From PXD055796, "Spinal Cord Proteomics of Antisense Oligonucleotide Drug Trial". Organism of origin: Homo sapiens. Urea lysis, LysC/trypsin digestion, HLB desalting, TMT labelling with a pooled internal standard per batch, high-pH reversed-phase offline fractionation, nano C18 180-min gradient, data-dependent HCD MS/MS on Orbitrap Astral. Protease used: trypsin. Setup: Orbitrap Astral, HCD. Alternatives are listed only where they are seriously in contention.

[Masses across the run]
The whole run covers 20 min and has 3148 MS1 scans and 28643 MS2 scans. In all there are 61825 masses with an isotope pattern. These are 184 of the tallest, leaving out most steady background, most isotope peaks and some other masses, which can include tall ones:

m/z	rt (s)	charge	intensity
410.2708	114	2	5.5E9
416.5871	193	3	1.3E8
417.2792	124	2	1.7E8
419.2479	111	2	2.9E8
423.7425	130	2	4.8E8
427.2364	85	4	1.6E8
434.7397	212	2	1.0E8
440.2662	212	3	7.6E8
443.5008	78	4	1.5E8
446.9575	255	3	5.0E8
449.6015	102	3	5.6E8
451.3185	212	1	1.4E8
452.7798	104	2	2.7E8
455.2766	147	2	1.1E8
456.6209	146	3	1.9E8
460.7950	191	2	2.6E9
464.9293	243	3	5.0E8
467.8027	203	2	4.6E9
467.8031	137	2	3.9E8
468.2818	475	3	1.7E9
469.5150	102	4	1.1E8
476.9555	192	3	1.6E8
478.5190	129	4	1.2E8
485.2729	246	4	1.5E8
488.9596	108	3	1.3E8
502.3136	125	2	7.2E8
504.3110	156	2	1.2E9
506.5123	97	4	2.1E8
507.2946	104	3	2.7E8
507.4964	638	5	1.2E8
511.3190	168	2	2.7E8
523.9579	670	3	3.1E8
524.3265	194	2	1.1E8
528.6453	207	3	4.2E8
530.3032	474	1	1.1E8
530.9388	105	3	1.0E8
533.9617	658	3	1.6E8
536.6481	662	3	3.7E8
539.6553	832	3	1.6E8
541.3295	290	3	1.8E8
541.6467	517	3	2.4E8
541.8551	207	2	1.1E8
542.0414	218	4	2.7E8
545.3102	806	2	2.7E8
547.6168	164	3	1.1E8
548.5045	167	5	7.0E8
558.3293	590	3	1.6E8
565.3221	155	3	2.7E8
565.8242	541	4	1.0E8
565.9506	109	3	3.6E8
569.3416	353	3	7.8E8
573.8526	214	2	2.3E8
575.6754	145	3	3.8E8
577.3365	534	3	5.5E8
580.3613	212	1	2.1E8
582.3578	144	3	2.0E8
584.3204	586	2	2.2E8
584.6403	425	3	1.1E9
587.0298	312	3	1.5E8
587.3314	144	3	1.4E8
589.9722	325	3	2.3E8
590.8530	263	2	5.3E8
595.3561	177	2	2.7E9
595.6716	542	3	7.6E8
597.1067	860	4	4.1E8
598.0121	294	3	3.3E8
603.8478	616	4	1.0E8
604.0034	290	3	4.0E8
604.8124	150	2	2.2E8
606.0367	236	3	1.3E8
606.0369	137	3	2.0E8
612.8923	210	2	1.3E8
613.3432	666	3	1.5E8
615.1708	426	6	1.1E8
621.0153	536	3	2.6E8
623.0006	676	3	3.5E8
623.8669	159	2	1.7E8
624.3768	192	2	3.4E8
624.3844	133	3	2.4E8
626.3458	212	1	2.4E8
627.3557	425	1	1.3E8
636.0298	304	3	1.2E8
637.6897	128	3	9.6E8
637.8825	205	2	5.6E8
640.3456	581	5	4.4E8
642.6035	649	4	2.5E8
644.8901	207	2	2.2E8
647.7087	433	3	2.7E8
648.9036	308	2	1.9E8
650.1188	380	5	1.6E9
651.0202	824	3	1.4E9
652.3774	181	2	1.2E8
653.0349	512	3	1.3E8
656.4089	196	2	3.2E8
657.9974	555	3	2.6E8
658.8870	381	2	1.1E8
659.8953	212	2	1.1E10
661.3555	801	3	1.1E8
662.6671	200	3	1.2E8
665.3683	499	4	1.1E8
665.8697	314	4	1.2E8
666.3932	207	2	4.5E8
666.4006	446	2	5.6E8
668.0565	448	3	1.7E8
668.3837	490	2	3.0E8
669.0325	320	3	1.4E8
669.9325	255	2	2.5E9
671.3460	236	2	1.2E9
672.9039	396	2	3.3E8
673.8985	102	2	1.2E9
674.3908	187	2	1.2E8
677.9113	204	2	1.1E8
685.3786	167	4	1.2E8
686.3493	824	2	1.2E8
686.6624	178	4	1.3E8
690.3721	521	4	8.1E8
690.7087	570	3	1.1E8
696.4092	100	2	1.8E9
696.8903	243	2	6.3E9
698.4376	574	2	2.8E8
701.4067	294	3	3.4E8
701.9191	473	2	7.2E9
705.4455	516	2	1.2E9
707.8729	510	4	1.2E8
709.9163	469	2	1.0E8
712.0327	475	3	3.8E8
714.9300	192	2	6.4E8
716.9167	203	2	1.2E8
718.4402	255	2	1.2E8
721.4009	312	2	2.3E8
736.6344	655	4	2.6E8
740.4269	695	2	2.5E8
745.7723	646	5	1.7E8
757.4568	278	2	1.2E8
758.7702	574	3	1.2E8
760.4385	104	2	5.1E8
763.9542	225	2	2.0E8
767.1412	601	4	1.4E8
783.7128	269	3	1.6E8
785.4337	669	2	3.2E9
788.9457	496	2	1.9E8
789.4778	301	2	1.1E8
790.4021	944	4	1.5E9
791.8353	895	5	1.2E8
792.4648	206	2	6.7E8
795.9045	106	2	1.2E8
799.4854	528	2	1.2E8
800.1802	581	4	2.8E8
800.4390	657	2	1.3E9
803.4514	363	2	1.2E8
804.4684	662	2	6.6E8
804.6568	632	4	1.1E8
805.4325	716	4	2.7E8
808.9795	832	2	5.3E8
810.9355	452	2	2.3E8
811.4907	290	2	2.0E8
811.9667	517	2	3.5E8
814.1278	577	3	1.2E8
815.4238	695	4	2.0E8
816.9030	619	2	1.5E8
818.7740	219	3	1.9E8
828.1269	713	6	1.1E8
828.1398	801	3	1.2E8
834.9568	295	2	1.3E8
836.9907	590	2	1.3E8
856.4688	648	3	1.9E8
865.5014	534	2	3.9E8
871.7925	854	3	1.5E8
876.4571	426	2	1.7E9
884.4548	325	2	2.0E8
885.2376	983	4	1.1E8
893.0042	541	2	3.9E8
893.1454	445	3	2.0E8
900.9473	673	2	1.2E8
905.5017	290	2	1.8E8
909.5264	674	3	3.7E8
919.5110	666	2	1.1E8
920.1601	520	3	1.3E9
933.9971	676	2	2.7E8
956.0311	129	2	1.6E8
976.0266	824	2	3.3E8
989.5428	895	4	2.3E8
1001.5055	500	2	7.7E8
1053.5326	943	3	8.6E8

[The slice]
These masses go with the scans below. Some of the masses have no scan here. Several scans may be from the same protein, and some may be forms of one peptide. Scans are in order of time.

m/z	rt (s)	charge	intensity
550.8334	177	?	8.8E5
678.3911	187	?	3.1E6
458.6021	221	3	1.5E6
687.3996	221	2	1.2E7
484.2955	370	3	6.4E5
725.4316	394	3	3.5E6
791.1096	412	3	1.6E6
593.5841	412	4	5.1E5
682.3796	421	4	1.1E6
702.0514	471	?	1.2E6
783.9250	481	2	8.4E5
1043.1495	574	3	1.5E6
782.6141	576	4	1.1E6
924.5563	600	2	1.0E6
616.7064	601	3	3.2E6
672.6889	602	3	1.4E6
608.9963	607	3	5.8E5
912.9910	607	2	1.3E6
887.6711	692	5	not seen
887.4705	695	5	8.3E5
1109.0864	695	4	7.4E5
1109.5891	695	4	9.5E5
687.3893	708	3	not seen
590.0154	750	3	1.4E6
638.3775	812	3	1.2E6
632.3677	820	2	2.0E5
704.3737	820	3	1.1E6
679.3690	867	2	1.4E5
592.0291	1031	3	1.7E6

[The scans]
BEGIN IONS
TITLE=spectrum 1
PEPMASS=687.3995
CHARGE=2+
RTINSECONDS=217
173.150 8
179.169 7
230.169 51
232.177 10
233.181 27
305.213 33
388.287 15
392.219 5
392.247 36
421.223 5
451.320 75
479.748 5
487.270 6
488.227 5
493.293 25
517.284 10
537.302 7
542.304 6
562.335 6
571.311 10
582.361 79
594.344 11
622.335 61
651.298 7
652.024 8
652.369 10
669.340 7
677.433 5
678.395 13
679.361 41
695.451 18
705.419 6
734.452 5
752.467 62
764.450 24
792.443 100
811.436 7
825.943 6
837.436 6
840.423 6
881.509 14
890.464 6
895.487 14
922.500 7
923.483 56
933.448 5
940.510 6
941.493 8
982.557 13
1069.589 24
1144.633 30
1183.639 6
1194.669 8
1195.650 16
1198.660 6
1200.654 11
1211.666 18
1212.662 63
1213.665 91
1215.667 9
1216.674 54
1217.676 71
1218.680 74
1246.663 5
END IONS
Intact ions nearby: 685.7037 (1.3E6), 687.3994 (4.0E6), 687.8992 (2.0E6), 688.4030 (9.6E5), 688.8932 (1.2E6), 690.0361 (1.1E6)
Peptide: (+304.21)-STEGLMK(+304.21), probability 99%
Protein: Citrate synthase, mitochondrial (CS, O75390)
Fragment assignments:
| m/z | ion |
|---|---|
| 792.443 | b5 |
| 582.361 | y2 |
| 451.320 | y1 |
| 752.467 | y4 |
| 622.335 | b3 |
| 923.483 | b6 |
| 679.361 | b4 |
| 392.247 | b1 |
| 305.213 | intact tag |
| 493.293 | b2 |
| 764.450 | a5 |
| 695.451 | y3 |
| 895.487 | a6 |
| 881.509 | y5 |
| 982.557 | y6 |
| 678.395 | prec-H2O++ |
| 594.344 | a3 |
| 734.452 | y4-H2O |
| 677.433 | y3-H2O |

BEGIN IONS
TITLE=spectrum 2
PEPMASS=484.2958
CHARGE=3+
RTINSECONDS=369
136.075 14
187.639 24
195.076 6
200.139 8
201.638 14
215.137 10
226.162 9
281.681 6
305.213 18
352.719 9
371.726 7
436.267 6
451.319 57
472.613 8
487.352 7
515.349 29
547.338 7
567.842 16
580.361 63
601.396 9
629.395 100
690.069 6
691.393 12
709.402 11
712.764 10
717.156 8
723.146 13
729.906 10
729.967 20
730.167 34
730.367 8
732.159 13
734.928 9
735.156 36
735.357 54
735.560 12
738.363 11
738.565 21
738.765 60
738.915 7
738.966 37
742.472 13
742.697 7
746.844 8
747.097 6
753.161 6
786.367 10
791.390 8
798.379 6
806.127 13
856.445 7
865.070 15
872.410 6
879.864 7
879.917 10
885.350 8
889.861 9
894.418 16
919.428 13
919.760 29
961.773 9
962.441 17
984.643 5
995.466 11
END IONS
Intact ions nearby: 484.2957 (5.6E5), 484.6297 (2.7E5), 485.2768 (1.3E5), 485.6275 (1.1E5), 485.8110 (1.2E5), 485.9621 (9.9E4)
Peptide: (+304.21)-PLNLEEK(+304.21), probability 65%
Fragment assignments:
| m/z | ion |
|---|---|
| 629.395 | b3 |
| 580.361 | y2 |
| 451.319 | y1 |
| 515.349 | b2 |
| 305.213 | intact tag |
| 742.472 | b4 |
| 691.393 | y3-H2O |
| 709.402 | y3 |
| 601.396 | a3 |
| 226.162 | y1++ |
| 487.352 | a2 |
| 281.681 | y2-H2O++ |

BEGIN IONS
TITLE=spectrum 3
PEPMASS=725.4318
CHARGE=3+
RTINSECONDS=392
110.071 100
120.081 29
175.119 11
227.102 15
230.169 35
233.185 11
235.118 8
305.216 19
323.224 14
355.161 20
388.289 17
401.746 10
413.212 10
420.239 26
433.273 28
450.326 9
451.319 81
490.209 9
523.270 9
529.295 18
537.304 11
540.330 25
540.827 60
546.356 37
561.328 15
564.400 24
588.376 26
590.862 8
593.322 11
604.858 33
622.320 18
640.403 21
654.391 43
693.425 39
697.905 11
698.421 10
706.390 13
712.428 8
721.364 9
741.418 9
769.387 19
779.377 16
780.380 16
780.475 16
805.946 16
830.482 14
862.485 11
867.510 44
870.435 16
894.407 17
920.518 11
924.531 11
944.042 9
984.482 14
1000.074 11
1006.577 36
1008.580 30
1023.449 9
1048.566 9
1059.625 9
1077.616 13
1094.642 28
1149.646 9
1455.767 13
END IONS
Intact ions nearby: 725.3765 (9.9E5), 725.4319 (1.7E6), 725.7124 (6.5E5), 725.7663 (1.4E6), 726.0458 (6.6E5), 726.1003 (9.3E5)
Peptide: (+304.21)-DK(+304.21)LDQVSSEIK(+304.21), probability 99%
Protein: Very-long-chain 3-oxoacyl-CoA reductase (HSD17B12, Q53GQ0)
Fragment assignments:
| m/z | ion |
|---|---|
| 451.319 | y1 |
| 540.827 | b4++ |
| 867.510 | y5 |
| 654.391 | b6++ |
| 604.858 | b5++ |
| 1094.642 | y7 |
| 420.239 | b1 |
| 564.400 | y2 |
| 780.475 | y4 |
| 805.946 | b9++ |
| 1077.616 | y7-NH3 |
| 697.905 | b7++ |
| 862.485 | b10++ |
| 741.418 | b8++ |

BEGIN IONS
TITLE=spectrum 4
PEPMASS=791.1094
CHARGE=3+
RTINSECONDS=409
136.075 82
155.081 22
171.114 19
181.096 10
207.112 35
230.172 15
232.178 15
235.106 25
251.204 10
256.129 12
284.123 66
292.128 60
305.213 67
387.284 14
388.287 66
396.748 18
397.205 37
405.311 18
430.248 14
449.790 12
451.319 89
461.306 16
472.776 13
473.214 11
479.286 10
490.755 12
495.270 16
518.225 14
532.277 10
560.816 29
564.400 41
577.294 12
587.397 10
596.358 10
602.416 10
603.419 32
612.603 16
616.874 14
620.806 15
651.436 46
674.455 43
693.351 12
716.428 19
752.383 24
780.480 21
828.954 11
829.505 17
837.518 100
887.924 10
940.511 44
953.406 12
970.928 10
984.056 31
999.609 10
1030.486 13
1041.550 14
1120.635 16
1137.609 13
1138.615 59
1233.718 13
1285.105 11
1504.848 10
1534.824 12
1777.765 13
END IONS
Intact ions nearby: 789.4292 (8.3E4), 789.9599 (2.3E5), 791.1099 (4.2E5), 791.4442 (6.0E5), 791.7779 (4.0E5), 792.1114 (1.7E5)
Peptide: YAGLK(+304.21)PGELPTC(+57.02)ESLK(+304.21), probability 99%
Protein: Phosphoglycerate mutase 2 (PGAM2, P15259)
Fragment assignments:
| m/z | ion |
|---|---|
| 837.518 | b5 |
| 451.319 | y1 |
| 136.075 | Imm-Y |
| 305.213 | intact tag |
| 284.123 | int(PGE) |
| 292.128 | b3 |
| 1138.615 | y7 |
| 651.436 | y3 |
| 940.511 | y5 |
| 674.455 | int(AGLK(+304.21)) |
| 564.400 | y2 |
| 397.205 | int(PGEL) |
| 207.112 | a2 |
| 603.419 | int(GLK(+304.21)) |
| 984.056 | y12++ |
| 560.816 | b8++ |
| 235.106 | b2 |
| 155.081 | int(PG) |
| 780.480 | y4 |
| 716.428 | int(K(+304.21)PGE) |
| 171.114 | int(GL) |
| 1120.635 | b8 |
| 1041.550 | y6 |
| 1233.718 | b9 |
| 1534.824 | y11 |

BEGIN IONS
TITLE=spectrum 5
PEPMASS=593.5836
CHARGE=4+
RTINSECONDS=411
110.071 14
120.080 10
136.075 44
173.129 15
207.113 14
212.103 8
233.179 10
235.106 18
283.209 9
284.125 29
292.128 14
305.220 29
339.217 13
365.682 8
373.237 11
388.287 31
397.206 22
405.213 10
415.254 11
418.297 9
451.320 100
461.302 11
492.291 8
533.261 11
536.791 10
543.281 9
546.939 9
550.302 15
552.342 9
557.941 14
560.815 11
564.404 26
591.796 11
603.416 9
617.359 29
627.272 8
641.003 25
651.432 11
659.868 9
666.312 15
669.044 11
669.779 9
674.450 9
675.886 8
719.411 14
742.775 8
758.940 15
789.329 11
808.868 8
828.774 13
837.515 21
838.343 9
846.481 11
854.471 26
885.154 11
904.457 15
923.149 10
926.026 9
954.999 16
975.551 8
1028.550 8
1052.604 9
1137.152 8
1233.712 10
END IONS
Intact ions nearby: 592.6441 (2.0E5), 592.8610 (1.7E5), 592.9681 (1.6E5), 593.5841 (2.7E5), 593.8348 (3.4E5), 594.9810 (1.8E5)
Same neutral mass as scan 4, in a different charge state and at about the same time. Shared peaks include scan 4's b2, b3, b5, b8++, b9, y1, y2 and y3.
Peptide: YAGLK(+304.21)PGELPTC(+57.02)ESLK(+304.21), probability 99%
Protein: Phosphoglycerate mutase 2 (PGAM2, P15259)
Fragment assignments:
| m/z | ion |
|---|---|
| 451.320 | y1 |
| 136.075 | Imm-Y |
| 284.125 | int(PGE) |
| 617.359 | b9++ |
| 564.404 | y2 |
| 397.206 | int(PGEL) |
| 837.515 | b5 |
| 235.106 | b2 |
| 904.457 | b14++ |
| 292.128 | b3 |
| 207.113 | a2 |
| 560.815 | b8++ |
| 651.432 | y3 |
| 405.213 | b4 |
| 1233.712 | b9 |
| 674.450 | int(AGLK(+304.21)) |
| 603.416 | int(GLK(+304.21)) |
| 975.551 | y12-NH3++ |

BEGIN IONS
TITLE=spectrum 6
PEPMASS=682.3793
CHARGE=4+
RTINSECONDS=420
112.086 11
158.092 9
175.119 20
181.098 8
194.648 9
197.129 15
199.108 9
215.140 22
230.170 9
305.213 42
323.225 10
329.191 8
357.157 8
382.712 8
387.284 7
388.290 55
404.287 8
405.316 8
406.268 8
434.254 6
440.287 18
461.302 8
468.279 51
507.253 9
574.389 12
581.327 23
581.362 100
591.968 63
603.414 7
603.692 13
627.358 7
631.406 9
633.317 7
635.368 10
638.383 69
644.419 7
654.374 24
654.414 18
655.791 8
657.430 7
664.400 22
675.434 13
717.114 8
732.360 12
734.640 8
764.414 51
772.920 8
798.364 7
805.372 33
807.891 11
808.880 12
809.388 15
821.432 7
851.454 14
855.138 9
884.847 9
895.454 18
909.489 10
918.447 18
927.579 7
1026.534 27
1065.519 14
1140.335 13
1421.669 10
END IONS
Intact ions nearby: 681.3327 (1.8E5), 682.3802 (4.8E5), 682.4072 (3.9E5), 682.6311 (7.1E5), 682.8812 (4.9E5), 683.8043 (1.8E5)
Peptide: ELK(+304.21)PTK(+304.21)PMQFLGDEETVR, probability 90%
Protein: Phosphoglycerate mutase 2 (PGAM2, P15259)
Fragment assignments:
| m/z | ion |
|---|---|
| 305.213 | intact tag |
| 805.372 | y7 |
| 1026.534 | y15++ |
| 215.140 | a2 |
| 175.119 | y1 |
| 918.447 | y8 |
| 1065.519 | y9 |
| 851.454 | b17+++ |
| 603.692 | b10+++ |
| 675.434 | b3 |
| 112.086 | Imm-R-NH3 |
| 1421.669 | y12 |
| 158.092 | y1-NH3 |
| 644.419 | b6-H2O++ |
| 633.317 | y5 |
| 657.430 | b3-H2O |

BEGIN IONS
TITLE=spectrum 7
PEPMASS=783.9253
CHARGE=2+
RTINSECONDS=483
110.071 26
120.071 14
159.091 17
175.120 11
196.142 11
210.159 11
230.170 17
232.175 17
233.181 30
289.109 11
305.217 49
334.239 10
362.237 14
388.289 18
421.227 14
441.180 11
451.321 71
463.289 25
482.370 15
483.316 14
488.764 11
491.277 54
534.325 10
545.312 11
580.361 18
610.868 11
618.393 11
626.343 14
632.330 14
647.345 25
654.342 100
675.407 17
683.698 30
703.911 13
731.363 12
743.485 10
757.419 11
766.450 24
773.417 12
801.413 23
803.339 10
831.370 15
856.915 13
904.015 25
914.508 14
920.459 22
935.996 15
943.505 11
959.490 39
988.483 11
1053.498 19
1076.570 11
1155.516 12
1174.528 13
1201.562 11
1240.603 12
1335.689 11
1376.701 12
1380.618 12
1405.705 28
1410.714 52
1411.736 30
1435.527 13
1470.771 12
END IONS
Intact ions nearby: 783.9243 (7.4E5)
Peptide: (+304.21)-GEYFWEK(+304.21), probability 98%
Protein: von Willebrand factor (VWF, P04275)
Fragment assignments:
| m/z | ion |
|---|---|
| 654.342 | b3 |
| 451.321 | y1 |
| 491.277 | b2 |
| 305.217 | intact tag |
| 463.289 | a2 |
| 766.450 | y3 |
| 801.413 | b4 |
| 580.361 | y2 |
| 159.091 | Imm-W |
| 626.343 | a3 |
| 362.237 | b1 |
| 773.417 | a4 |
| 1076.570 | y5 |
| 334.239 | a1 |

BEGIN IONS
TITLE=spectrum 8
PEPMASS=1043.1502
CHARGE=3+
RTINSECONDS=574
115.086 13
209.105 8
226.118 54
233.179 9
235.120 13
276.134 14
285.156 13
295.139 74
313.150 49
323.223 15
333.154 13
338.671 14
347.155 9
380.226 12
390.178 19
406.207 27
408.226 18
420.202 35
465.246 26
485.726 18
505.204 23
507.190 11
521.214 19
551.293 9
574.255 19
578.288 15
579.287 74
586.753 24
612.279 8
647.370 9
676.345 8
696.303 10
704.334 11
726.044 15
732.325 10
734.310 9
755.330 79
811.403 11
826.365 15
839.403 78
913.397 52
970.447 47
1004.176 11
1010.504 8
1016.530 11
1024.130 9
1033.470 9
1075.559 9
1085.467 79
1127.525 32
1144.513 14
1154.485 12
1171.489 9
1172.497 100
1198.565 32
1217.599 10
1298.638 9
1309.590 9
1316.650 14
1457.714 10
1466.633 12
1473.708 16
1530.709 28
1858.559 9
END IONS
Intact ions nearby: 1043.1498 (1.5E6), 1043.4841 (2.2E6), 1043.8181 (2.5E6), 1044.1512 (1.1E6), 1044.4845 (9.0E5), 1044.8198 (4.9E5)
Peptide: (+304.21)-C(+57.02)NPYMDSPQSIGFQATISAPHMHAY, probability 99%
Protein: Protein-L-isoaspartate(D-aspartate) O-methyltransferase (PCMT1, P22061)
Fragment assignments:
| m/z | ion |
|---|---|
| 1172.497 | b7 |
| 1085.467 | b6 |
| 755.330 | y6 |
| 839.403 | b4 |
| 295.139 | int(SPQ-H2O) |
| 579.287 | b2 |
| 226.118 | int(PQ) |
| 913.397 | y8 |
| 313.150 | int(SPQ) |
| 970.447 | b5 |
| 1127.525 | y10 |
| 1198.565 | y11 |
| 1530.709 | y14 |
| 465.246 | b1 |
| 521.214 | y4 |
| 574.255 | int(PHMHA) |
| 390.178 | y3 |
| 1473.708 | y13 |
| 826.365 | y7 |
| 1144.513 | a7 |
| 276.134 | int(FQ) |
| 235.120 | int(PH) |
| 333.154 | int(GFQ) |
| 1466.633 | b10-H2O |
| 1154.485 | b7-H2O |
| 811.403 | a4 |
| 507.190 | int(PYMD) |
| 1309.590 | y12-NH3 |
| 551.293 | a2 |
| 676.345 | b3 |

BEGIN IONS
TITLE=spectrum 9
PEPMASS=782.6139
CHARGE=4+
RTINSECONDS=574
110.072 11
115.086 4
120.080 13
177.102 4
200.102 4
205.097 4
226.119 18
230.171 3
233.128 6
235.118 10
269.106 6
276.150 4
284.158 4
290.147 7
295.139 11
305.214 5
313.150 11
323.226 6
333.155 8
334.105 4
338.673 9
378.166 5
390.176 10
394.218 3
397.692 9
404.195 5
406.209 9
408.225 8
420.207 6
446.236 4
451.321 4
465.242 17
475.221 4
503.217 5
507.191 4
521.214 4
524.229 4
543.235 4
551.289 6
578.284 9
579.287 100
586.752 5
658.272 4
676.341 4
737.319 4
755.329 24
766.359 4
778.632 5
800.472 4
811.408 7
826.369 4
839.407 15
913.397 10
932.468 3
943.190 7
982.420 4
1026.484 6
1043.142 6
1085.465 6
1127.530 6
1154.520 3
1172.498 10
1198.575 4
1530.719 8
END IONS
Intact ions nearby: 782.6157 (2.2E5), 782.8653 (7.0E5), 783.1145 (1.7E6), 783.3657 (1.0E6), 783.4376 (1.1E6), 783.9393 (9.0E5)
Same neutral mass as scan 8, in a different charge state and at about the same time. The peaks in common include scan 8's y3, y4, y6, y7, y8, y10, y11 and y14.
Peptide: (+304.21)-C(+57.02)NPYMDSPQSIGFQATISAPHMHAY, probability 99%
Protein: Protein-L-isoaspartate(D-aspartate) O-methyltransferase (PCMT1, P22061)
Fragment assignments:
| m/z | ion |
|---|---|
| 579.287 | b2 |
| 755.329 | y6 |
| 226.119 | int(PQ) |
| 465.242 | b1 |
| 839.407 | b4 |
| 120.080 | Imm-F |
| 313.150 | int(SPQ) |
| 110.072 | Imm-H |
| 295.139 | int(SPQ-H2O) |
| 1172.498 | b7 |
| 235.118 | int(PH) |
| 390.176 | y3 |
| 913.397 | y8 |
| 333.155 | int(GFQ) |
| 1530.719 | y14 |
| 811.408 | a4 |
| 269.106 | int(HM) |
| 1127.530 | y10 |
| 1085.465 | b6 |
| 551.289 | a2 |
| 1026.484 | y9 |
| 378.166 | y6++ |
| 305.214 | intact tag |
| 404.195 | int(GFQA) |
| 503.217 | int(PHMH) |
| 177.102 | int(GF-CO) |
| 676.341 | b3 |
| 826.369 | y7 |
| 200.102 | int(QA) |
| 446.236 | int(IGFQ) |
| 521.214 | y4 |
| 658.272 | y5 |
| 507.191 | int(PYMD) |
| 1198.575 | y11 |
| 205.097 | int(GF) |
| 334.105 | int(MDS) |

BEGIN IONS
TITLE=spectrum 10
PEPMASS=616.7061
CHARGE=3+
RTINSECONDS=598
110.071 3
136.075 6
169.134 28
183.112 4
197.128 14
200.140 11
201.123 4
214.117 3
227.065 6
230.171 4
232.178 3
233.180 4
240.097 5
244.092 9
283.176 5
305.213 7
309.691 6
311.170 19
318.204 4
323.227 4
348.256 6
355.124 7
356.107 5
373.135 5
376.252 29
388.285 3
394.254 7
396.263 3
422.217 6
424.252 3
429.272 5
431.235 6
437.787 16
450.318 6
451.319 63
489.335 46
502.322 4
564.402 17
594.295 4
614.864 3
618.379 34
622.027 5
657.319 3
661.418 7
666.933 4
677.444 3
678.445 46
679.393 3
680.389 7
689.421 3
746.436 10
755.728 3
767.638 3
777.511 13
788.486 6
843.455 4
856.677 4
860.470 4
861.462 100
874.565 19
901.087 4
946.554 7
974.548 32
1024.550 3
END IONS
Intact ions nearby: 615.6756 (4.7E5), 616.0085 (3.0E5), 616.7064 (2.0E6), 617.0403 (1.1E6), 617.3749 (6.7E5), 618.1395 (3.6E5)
Peptide: (+304.21)-ALEQDLPVNIK(+304.21), probability 99%
Protein: Beta-Ala-His dipeptidase (CNDP1, Q96KN2)
Fragment assignments:
| m/z | ion |
|---|---|
| 861.462 | b5 |
| 451.319 | y1 |
| 489.335 | b2 |
| 678.445 | y3 |
| 618.379 | b3 |
| 974.548 | b6 |
| 376.252 | b1 |
| 169.134 | int(PV-CO) |
| 311.170 | int(PVN) |
| 874.565 | y5 |
| 564.402 | y2 |
| 437.787 | y5++ |
| 197.128 | int(PV) |
| 777.511 | y4 |
| 746.436 | b4 |
| 244.092 | int(QD) |
| 661.418 | y3-NH3 |
| 305.213 | intact tag |
| 680.389 | y9++ |
| 355.124 | int(EQD-H2O) |
| 946.554 | a6 |
| 348.256 | a1 |
| 373.135 | int(EQD) |
| 429.272 | y5-NH3++ |
| 843.455 | b5-H2O |
| 214.117 | int(VN) |
| 424.252 | int(LPVN) |

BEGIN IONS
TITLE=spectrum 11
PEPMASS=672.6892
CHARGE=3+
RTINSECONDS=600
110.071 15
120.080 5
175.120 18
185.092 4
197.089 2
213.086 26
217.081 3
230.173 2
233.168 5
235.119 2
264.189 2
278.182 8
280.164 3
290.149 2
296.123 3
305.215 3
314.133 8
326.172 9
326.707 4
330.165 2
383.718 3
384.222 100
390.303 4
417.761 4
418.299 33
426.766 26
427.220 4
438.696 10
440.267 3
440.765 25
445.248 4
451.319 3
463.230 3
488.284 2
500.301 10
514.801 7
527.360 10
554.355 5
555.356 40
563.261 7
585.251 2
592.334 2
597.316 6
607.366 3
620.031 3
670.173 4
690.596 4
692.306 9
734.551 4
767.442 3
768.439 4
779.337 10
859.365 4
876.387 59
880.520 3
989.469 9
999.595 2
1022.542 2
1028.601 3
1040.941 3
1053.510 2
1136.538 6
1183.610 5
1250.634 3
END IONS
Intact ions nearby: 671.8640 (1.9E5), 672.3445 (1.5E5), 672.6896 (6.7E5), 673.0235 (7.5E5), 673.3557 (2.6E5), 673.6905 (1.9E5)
Peptide: (+304.21)-LHPDIFLPSEIC(+57.02)DR, probability 99%
Protein: Protein zer-1 homolog (ZER1, Q7Z7L7)
Fragment assignments:
| m/z | ion |
|---|---|
| 384.222 | b4++ |
| 876.387 | y7 |
| 555.356 | b2 |
| 418.299 | b1 |
| 213.086 | int(PD) |
| 440.765 | b5++ |
| 175.120 | y1 |
| 110.071 | Imm-H |
| 527.360 | a2 |
| 779.337 | y6 |
| 438.696 | y7++ |
| 692.306 | y5 |
| 326.172 | int(PDI) |
| 989.469 | y8 |
| 278.182 | b2++ |
| 314.133 | int(PSE) |
| 563.261 | y4 |
| 1136.538 | y9 |
| 120.080 | Imm-F |
| 427.220 | int(LPSE) |
| 326.707 | b3++ |
| 859.365 | y7-NH3 |
| 390.303 | a1 |
| 185.092 | int(PS) |
| 296.123 | int(PSE-H2O) |
| 305.215 | intact tag |
| 217.081 | y3-NH3++ |
| 463.230 | int(HPDI) |
| 767.442 | b4 |
| 880.520 | b5 |
| 290.149 | y2 |
| 235.119 | int(HP) |
| 330.165 | int(SEI) |

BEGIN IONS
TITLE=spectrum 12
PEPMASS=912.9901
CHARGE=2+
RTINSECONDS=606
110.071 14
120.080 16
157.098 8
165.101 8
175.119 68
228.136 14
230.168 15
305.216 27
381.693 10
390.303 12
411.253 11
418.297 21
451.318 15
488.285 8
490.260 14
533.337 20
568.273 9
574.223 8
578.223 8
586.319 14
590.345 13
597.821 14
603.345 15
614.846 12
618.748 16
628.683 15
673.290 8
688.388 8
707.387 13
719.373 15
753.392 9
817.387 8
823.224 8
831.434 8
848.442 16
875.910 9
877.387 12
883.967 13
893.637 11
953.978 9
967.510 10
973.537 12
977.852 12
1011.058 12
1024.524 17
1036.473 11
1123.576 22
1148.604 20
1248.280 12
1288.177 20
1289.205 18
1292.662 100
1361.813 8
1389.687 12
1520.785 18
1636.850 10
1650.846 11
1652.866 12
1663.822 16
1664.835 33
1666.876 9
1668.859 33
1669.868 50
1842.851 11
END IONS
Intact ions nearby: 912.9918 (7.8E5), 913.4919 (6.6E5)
Peptide: (+304.21)-IDGSGNFQVLLSDR, probability 99%
Protein: von Willebrand factor (VWF, P04275)
Fragment assignments:
| m/z | ion |
|---|---|
| 1292.662 | y12 |
| 175.119 | y1 |
| 305.216 | intact tag |
| 1123.576 | b8 |
| 418.297 | b1 |
| 1148.604 | y10 |
| 848.442 | b6 |
| 120.080 | Imm-F |
| 603.345 | y5 |
| 490.260 | y4 |
| 586.319 | y5-NH3 |
| 590.345 | b3 |
| 1389.687 | y13-H2O |
| 390.303 | a1 |
| 1650.846 | b13 |
| 488.285 | int(FQVL) |

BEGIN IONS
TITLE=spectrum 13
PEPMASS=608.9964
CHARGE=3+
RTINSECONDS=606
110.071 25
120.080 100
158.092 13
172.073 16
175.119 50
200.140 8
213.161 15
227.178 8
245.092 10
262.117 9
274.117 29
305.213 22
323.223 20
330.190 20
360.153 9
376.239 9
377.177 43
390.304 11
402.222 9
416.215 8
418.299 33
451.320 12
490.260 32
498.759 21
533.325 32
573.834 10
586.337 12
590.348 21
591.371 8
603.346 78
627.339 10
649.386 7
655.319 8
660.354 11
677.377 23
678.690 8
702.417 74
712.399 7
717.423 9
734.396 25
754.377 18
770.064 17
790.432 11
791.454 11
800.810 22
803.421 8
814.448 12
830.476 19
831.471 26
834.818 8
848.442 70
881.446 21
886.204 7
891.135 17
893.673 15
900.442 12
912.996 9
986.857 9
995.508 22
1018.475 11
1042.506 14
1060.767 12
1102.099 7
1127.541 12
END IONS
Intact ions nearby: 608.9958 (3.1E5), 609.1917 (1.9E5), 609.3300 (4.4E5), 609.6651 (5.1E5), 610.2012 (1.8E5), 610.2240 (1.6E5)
Same neutral mass as scan 12, in a different charge state and at about the same time. Recurring here: scan 12's b1, b3, b6, y1, y4 and y5.
Peptide: (+304.21)-IDGSGNFQVLLSDR, probability 99%
Protein: von Willebrand factor (VWF, P04275)
Fragment assignments:
| m/z | ion |
|---|---|
| 120.080 | Imm-F |
| 603.346 | y5 |
| 702.417 | y6 |
| 848.442 | b6 |
| 175.119 | y1 |
| 377.177 | y3 |
| 418.299 | b1 |
| 533.325 | b2 |
| 490.260 | y4 |
| 734.396 | b5 |
| 677.377 | b4 |
| 995.508 | b7 |
| 305.213 | intact tag |
| 590.348 | b3 |
| 830.476 | y7 |
| 172.073 | int(GN) |
| 213.161 | int(VL) |
| 158.092 | y1-NH3 |
| 390.304 | a1 |
| 360.153 | y3-NH3 |
| 912.996 | prec++ |
| 262.117 | int(NF) |
| 649.386 | a4 |

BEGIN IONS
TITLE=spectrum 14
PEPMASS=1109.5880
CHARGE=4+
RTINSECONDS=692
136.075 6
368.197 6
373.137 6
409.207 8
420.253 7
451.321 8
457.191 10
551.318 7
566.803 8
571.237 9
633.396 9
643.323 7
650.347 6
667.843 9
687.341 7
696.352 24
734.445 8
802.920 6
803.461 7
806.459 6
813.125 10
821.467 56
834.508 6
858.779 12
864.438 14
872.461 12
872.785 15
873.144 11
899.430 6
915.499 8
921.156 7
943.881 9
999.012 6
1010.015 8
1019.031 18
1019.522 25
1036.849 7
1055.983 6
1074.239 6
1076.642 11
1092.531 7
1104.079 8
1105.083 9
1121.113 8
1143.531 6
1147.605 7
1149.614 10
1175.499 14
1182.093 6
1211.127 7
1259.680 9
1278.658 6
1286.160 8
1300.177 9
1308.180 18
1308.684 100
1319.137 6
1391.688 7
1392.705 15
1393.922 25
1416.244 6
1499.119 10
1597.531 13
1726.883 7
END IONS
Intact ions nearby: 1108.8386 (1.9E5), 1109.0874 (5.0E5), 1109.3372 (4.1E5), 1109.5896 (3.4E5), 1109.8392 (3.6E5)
Peptide: (+304.21)-SIQTSPTEEGGVLTLPPVDGLPGRPPC(+57.02)PPGAESGPQTK(+304.21) via the M+3 peak, probability 90%
Protein: Formin-2 (FMN2, Q9NZ56)
Fragment assignments:
| m/z | ion |
|---|---|
| 1308.684 | y23++ M+1 |
| 821.467 | b5 |
| 1308.180 | y23++ |
| 1019.031 | y17++ |
| 872.461 | y23+++ |
| 457.191 | int(PTEE) |
| 571.237 | int(PTEEGG) |
| 1259.680 | y22++ |
| 633.396 | b3 |
| 1104.079 | y19++ |
| 734.445 | b4 |
| 451.321 | y1 |
| 409.207 | int(PPVD) |
| 1010.015 | y17-H2O++ |
| 803.461 | b5-H2O |
| 1726.883 | y14 |
| 1211.127 | y21++ |
| 1391.688 | b11 |
| 373.137 | int(EEGG) |
| 834.508 | y5 |

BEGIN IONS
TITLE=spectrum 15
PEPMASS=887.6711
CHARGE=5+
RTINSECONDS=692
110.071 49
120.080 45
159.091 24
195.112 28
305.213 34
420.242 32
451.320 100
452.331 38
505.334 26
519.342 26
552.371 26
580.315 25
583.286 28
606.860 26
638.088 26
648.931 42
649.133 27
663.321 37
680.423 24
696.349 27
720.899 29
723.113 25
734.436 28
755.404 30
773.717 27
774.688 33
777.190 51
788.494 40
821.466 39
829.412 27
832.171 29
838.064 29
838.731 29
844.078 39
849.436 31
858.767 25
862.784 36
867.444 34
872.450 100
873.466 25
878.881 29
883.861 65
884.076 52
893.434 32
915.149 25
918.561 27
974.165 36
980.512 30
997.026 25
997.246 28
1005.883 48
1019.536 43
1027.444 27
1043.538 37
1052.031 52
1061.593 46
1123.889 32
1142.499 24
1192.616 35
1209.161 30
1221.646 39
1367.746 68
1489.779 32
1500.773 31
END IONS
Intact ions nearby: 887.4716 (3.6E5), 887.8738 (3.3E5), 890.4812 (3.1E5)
Peptide: (+304.21)-SIQTSPTEEGGVLTLPPVDGLPGRPPC(+57.02)PPGAESGPQTK(+304.21) via the M+2 peak, probability 60%
Protein: Formin-2 (FMN2, Q9NZ56), if the peptide is right
Fragment assignments:
| m/z | ion |
|---|---|
| 451.320 | y1 |
| 872.450 | y23+++ |
| 883.861 | prec-NH3^5 |
| 821.466 | b5 |
| 305.213 | intact tag |
| 734.436 | b4 |
| 505.334 | b2 |
| 552.371 | y2 |
| 680.423 | y3 |

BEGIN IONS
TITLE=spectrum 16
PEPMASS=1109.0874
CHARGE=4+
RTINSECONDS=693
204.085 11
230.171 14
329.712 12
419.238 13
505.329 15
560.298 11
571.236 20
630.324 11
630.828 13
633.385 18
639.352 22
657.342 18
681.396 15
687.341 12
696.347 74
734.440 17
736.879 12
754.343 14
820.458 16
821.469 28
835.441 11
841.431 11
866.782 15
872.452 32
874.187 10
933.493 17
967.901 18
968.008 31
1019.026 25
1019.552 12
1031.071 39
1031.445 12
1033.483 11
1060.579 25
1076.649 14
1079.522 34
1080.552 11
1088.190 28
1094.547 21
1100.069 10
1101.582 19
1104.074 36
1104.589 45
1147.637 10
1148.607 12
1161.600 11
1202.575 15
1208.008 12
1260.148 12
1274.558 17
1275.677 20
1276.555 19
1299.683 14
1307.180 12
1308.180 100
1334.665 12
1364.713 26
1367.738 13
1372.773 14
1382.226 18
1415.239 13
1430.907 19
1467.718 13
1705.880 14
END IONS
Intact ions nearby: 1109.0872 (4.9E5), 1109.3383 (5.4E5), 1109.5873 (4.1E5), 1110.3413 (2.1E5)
Peptide: (+304.21)-SIQTSPTEEGGVLTLPPVDGLPGRPPC(+57.02)PPGAESGPQTK(+304.21) via the M+1 peak, probability 90%
Protein: Formin-2 (FMN2, Q9NZ56)
Fragment assignments:
| m/z | ion |
|---|---|
| 1308.180 | y23++ |
| 1104.589 | prec-NH3++++ |
| 1104.074 | y19++ |
| 872.452 | y23+++ |
| 821.469 | b5 |
| 1364.713 | y24++ |
| 1019.026 | y17++ |
| 571.236 | int(PTEEGG) |
| 1275.677 | y10 |
| 633.385 | b3 |
| 734.440 | b4 |
| 505.329 | b2 |
| 1415.239 | y25++ |
| 1019.552 | b7 |
| 1334.665 | b10 |
| 1148.607 | b8 |
| 1161.600 | y20++ |

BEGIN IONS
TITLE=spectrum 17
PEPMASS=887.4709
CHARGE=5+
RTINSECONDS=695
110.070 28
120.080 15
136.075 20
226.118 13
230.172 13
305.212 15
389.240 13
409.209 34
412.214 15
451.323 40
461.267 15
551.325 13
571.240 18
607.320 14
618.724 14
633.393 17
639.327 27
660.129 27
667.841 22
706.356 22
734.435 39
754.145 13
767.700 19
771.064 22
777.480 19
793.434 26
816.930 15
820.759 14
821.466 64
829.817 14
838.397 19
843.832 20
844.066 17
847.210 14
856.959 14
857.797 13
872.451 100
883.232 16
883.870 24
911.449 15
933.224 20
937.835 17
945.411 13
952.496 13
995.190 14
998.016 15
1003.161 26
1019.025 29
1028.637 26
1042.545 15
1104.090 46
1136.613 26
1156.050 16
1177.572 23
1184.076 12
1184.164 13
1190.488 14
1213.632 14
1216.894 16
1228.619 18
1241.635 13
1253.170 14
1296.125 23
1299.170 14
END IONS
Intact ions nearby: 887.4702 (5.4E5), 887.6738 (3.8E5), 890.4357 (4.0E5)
Peptide: (+304.21)-SIQTSPTEEGGVLTLPPVDGLPGRPPC(+57.02)PPGAESGPQTK(+304.21) via the M+1 peak, probability 60%
Protein: Formin-2 (FMN2, Q9NZ56), if the peptide is right
Fragment assignments:
| m/z | ion |
|---|---|
| 872.451 | y23+++ |
| 821.466 | b5 |
| 1104.090 | y19++ |
| 451.323 | y1 |
| 734.435 | b4 |
| 409.209 | int(PPVD) |
| 1019.025 | y17++ |
| 883.870 | prec-NH3^5 |
| 777.480 | y4 |
| 633.393 | b3 |
| 461.267 | y6++ |
| 305.212 | intact tag |
| 1299.170 | y23-H2O++ |
| 226.118 | int(PGA) |
| 389.240 | y4++ |

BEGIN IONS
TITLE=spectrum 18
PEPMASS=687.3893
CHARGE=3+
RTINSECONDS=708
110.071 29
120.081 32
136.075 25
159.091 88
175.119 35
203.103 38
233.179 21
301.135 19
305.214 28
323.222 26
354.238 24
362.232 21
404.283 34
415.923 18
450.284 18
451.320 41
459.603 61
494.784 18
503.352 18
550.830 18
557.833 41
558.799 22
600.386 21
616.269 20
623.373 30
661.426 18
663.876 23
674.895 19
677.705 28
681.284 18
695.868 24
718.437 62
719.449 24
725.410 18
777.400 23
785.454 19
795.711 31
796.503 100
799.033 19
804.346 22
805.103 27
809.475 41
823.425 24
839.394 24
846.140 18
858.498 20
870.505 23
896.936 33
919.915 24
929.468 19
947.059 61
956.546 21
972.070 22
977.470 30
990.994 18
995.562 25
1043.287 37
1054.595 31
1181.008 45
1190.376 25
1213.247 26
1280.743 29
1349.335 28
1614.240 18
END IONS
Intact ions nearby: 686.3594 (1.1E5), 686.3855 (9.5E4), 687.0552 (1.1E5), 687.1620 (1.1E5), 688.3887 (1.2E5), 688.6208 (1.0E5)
Peptide: (+304.21)-VVSAGWTEEPVALIQR via the M+1 peak, probability 99%
Protein: Lysosomal-trafficking regulator (LYST, Q99698)
Fragment assignments:
| m/z | ion |
|---|---|
| 796.503 | y7 |
| 159.091 | Imm-W |
| 718.437 | b5 |
| 175.119 | y1 |
| 404.283 | b1 |
| 1054.595 | y9 |
| 305.214 | intact tag |
| 600.386 | y5 |
| 503.352 | b2 |
| 661.426 | b4 |

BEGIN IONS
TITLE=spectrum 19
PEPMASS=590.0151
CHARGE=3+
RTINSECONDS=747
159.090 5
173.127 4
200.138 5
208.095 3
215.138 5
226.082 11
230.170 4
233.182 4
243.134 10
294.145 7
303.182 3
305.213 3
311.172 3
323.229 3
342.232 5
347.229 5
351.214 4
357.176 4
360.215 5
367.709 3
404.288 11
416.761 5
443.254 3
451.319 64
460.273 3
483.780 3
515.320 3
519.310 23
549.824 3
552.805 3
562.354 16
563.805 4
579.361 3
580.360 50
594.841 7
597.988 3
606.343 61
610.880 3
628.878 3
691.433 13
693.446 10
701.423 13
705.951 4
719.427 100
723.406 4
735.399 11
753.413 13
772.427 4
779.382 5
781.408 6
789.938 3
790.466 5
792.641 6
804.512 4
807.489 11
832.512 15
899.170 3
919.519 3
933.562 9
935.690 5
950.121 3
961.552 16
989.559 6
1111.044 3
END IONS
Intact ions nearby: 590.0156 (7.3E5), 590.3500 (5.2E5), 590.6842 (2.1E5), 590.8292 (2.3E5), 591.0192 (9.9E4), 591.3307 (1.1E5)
Peptide: (+304.21)-VDSLLENLEK(+304.21), probability 99%
Protein: Heterogeneous nuclear ribonucleoproteins C1/C2 (HNRNPC, P07910) (or a close relative)
Fragment assignments:
| m/z | ion |
|---|---|
| 719.427 | b4 |
| 451.319 | y1 |
| 606.343 | b3 |
| 580.360 | y2 |
| 519.310 | b2 |
| 562.354 | y2-H2O |
| 961.552 | b6 |
| 832.512 | b5 |
| 701.423 | b4-H2O |
| 691.433 | a4 |
| 404.288 | b1 |
| 807.489 | y4 |
| 693.446 | y3 |
| 243.134 | int(LE) |
| 933.562 | a6 |
| 215.138 | int(LE-CO) |
| 790.466 | y4-NH3 |
| 347.229 | y3++ |
| 357.176 | int(LEN) |
| 804.512 | a5 |
| 305.213 | intact tag |

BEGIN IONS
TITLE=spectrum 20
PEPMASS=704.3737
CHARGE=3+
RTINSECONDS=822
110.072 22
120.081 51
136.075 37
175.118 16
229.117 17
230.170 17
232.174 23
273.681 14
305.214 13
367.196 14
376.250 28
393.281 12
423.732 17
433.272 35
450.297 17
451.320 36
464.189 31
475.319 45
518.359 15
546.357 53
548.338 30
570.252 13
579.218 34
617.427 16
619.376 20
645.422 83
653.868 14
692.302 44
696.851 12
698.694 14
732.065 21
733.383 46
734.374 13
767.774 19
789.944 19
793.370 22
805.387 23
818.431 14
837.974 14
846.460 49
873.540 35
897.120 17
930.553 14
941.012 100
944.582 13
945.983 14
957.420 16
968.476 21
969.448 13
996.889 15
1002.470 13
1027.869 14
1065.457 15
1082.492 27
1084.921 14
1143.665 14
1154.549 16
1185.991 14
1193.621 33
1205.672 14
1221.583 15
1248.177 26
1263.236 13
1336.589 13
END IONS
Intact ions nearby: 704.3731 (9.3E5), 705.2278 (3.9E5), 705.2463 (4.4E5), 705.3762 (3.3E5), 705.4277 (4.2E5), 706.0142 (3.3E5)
Peptide: (+304.21)-QLVIDGVNYLIDC(+57.02)ER, probability 99%
Protein: Creatine kinase U-type, mitochondrial (CKMT1A, P12532)
Fragment assignments:
| m/z | ion |
|---|---|
| 645.422 | b3 |
| 546.357 | b2 |
| 692.302 | y5 |
| 136.075 | Imm-Y |
| 873.540 | b5 |
| 433.272 | b1 |
| 579.218 | y4 |
| 464.189 | y3 |
| 1082.492 | y8 |
| 805.387 | y6 |
| 175.118 | y1 |
| 617.427 | a3 |
| 1065.457 | y8-NH3 |
| 518.359 | a2 |
| 698.694 | prec-NH3+++ |
| 930.553 | b6 |
| 1143.665 | b8 |
| 305.214 | intact tag |
| 1336.589 | y11-NH3 |

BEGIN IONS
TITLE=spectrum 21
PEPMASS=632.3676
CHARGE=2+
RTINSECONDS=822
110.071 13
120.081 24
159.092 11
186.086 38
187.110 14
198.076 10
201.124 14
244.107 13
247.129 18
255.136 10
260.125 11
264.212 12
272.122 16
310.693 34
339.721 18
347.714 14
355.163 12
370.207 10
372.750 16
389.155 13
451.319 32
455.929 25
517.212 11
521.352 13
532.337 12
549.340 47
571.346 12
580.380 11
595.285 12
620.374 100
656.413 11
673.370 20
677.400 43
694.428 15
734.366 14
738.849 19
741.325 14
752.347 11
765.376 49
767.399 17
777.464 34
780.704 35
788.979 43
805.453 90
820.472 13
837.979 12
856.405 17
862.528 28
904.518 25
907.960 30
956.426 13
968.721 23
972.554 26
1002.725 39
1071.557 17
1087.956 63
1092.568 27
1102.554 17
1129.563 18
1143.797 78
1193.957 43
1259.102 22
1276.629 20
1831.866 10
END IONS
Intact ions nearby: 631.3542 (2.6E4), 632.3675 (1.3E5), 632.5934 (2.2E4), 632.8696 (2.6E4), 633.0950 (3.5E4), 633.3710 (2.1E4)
Peptide: (+304.21)-MIAGQVLDI, probability 99%
Protein: Heterogeneous nuclear ribonucleoproteins C1/C2 (HNRNPC, P07910)
Fragment assignments:
| m/z | ion |
|---|---|
| 620.374 | b3 |
| 805.453 | b5 |
| 549.340 | b2 |
| 677.400 | b4 |
| 777.464 | a5 |
| 904.518 | b6 |
| 247.129 | y2 |
| 521.352 | a2 |
| 370.207 | int(IAGQ) |

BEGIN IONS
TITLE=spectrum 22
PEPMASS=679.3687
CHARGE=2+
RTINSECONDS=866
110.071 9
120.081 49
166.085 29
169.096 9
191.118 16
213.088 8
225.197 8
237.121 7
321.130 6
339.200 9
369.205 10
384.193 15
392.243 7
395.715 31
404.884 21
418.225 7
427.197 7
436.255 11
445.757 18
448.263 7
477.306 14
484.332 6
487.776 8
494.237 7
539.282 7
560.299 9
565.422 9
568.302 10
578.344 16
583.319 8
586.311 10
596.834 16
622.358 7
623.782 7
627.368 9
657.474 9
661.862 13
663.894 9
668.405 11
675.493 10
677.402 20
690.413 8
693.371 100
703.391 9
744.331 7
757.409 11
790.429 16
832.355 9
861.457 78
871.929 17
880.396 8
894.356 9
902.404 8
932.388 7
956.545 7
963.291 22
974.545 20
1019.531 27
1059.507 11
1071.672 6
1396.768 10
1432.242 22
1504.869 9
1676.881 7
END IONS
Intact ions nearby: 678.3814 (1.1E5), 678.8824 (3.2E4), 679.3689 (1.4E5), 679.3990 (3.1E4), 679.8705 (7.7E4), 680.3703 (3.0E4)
Peptide: (+304.21)-SSVDPAIFAF, probability 99%
Protein: von Willebrand factor A domain-containing protein 5A (VWA5A, O00534)
Fragment assignments:
| m/z | ion |
|---|---|
| 693.371 | b4 |
| 861.457 | b6 |
| 120.081 | Imm-F |
| 166.085 | y1 |
| 974.545 | b7 |
| 790.429 | b5 |
| 578.344 | b3 |
| 384.193 | y3 |
| 568.302 | y5 |
| 237.121 | y2 |
| 956.545 | b7-H2O |
| 392.243 | b1 |

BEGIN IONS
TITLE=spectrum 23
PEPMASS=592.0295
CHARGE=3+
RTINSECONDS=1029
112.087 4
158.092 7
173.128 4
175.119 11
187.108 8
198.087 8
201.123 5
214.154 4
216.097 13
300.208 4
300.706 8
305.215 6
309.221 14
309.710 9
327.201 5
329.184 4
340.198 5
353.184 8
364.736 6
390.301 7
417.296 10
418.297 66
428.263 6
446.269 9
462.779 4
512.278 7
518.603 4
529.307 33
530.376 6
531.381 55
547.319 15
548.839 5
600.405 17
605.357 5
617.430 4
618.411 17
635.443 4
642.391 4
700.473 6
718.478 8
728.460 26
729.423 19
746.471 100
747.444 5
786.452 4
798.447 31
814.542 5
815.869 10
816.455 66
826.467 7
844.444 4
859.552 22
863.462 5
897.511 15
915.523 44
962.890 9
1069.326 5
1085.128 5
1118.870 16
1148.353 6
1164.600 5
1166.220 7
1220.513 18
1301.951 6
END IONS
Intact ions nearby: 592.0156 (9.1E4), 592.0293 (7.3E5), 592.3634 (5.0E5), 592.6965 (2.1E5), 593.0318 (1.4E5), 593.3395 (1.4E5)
Peptide: unassigned

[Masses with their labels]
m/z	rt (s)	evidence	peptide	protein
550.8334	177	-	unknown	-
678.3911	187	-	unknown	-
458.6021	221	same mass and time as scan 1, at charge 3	(+304.21)-STEGLMK(+304.21)	CS
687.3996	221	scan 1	(+304.21)-STEGLMK(+304.21)	CS
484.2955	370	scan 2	(+304.21)-PLNLEEK(+304.21) (uncertain)	-
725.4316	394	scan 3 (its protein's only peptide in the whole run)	(+304.21)-DK(+304.21)LDQVSSEIK(+304.21)	HSD17B12 (rests on one peptide)
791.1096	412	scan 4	YAGLK(+304.21)PGELPTC(+57.02)ESLK(+304.21)	PGAM2
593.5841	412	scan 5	YAGLK(+304.21)PGELPTC(+57.02)ESLK(+304.21)	PGAM2
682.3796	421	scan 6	ELK(+304.21)PTK(+304.21)PMQFLGDEETVR	PGAM2
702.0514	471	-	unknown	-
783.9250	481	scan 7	(+304.21)-GEYFWEK(+304.21)	VWF
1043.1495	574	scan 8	(+304.21)-C(+57.02)NPYMDSPQSIGFQATISAPHMHAY	PCMT1
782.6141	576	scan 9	(+304.21)-C(+57.02)NPYMDSPQSIGFQATISAPHMHAY	PCMT1
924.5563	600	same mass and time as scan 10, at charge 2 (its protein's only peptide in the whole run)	(+304.21)-ALEQDLPVNIK(+304.21)	CNDP1 (rests on one peptide)
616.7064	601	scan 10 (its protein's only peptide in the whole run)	(+304.21)-ALEQDLPVNIK(+304.21)	CNDP1 (rests on one peptide)
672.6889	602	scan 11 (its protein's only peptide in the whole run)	(+304.21)-LHPDIFLPSEIC(+57.02)DR	ZER1 (rests on one peptide)
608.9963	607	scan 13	(+304.21)-IDGSGNFQVLLSDR	VWF
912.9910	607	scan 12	(+304.21)-IDGSGNFQVLLSDR	VWF
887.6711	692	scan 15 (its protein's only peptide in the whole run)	(+304.21)-SIQTSPTEEGGVLTLPPVDGLPGRPPC(+57.02)PPGAESGPQTK(+304.21) via the M+2 peak (uncertain)	FMN2, if the peptide is right (rests on one peptide)
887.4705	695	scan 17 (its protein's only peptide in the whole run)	(+304.21)-SIQTSPTEEGGVLTLPPVDGLPGRPPC(+57.02)PPGAESGPQTK(+304.21) via the M+1 peak (uncertain)	FMN2, if the peptide is right (rests on one peptide)
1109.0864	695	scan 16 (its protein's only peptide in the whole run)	(+304.21)-SIQTSPTEEGGVLTLPPVDGLPGRPPC(+57.02)PPGAESGPQTK(+304.21) via the M+1 peak	FMN2 (rests on one peptide)
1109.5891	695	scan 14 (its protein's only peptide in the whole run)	(+304.21)-SIQTSPTEEGGVLTLPPVDGLPGRPPC(+57.02)PPGAESGPQTK(+304.21) via the M+3 peak	FMN2 (rests on one peptide)
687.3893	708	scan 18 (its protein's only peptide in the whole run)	(+304.21)-VVSAGWTEEPVALIQR via the M+1 peak	LYST (rests on one peptide)
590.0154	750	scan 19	(+304.21)-VDSLLENLEK(+304.21)	HNRNPC (or a close relative)
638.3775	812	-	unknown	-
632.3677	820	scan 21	(+304.21)-MIAGQVLDI	HNRNPC
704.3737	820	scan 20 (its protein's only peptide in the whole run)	(+304.21)-QLVIDGVNYLIDC(+57.02)ER	CKMT1A (rests on one peptide)
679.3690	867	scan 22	(+304.21)-SSVDPAIFAF	VWA5A
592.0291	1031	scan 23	unknown	-

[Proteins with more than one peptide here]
- Scans 4, 5 and 6: 2 peptides of Phosphoglycerate mutase 2 (PGAM2, P15259). These scans cover residues 142-157 and 223-240 of its 253 residues.
- Scans 7, 12 and 13: 2 peptides of von Willebrand factor (VWF, P04275). These scans cover residues 140-153 and 2682-2688 of its 2813 residues.
- Scans 19 and 21: 2 peptides of Heterogeneous nuclear ribonucleoproteins C1/C2 (HNRNPC, P07910). These scans cover residues 74-82 and 207-216 of its 306 residues. 1 of the peptides could also come from a close relative.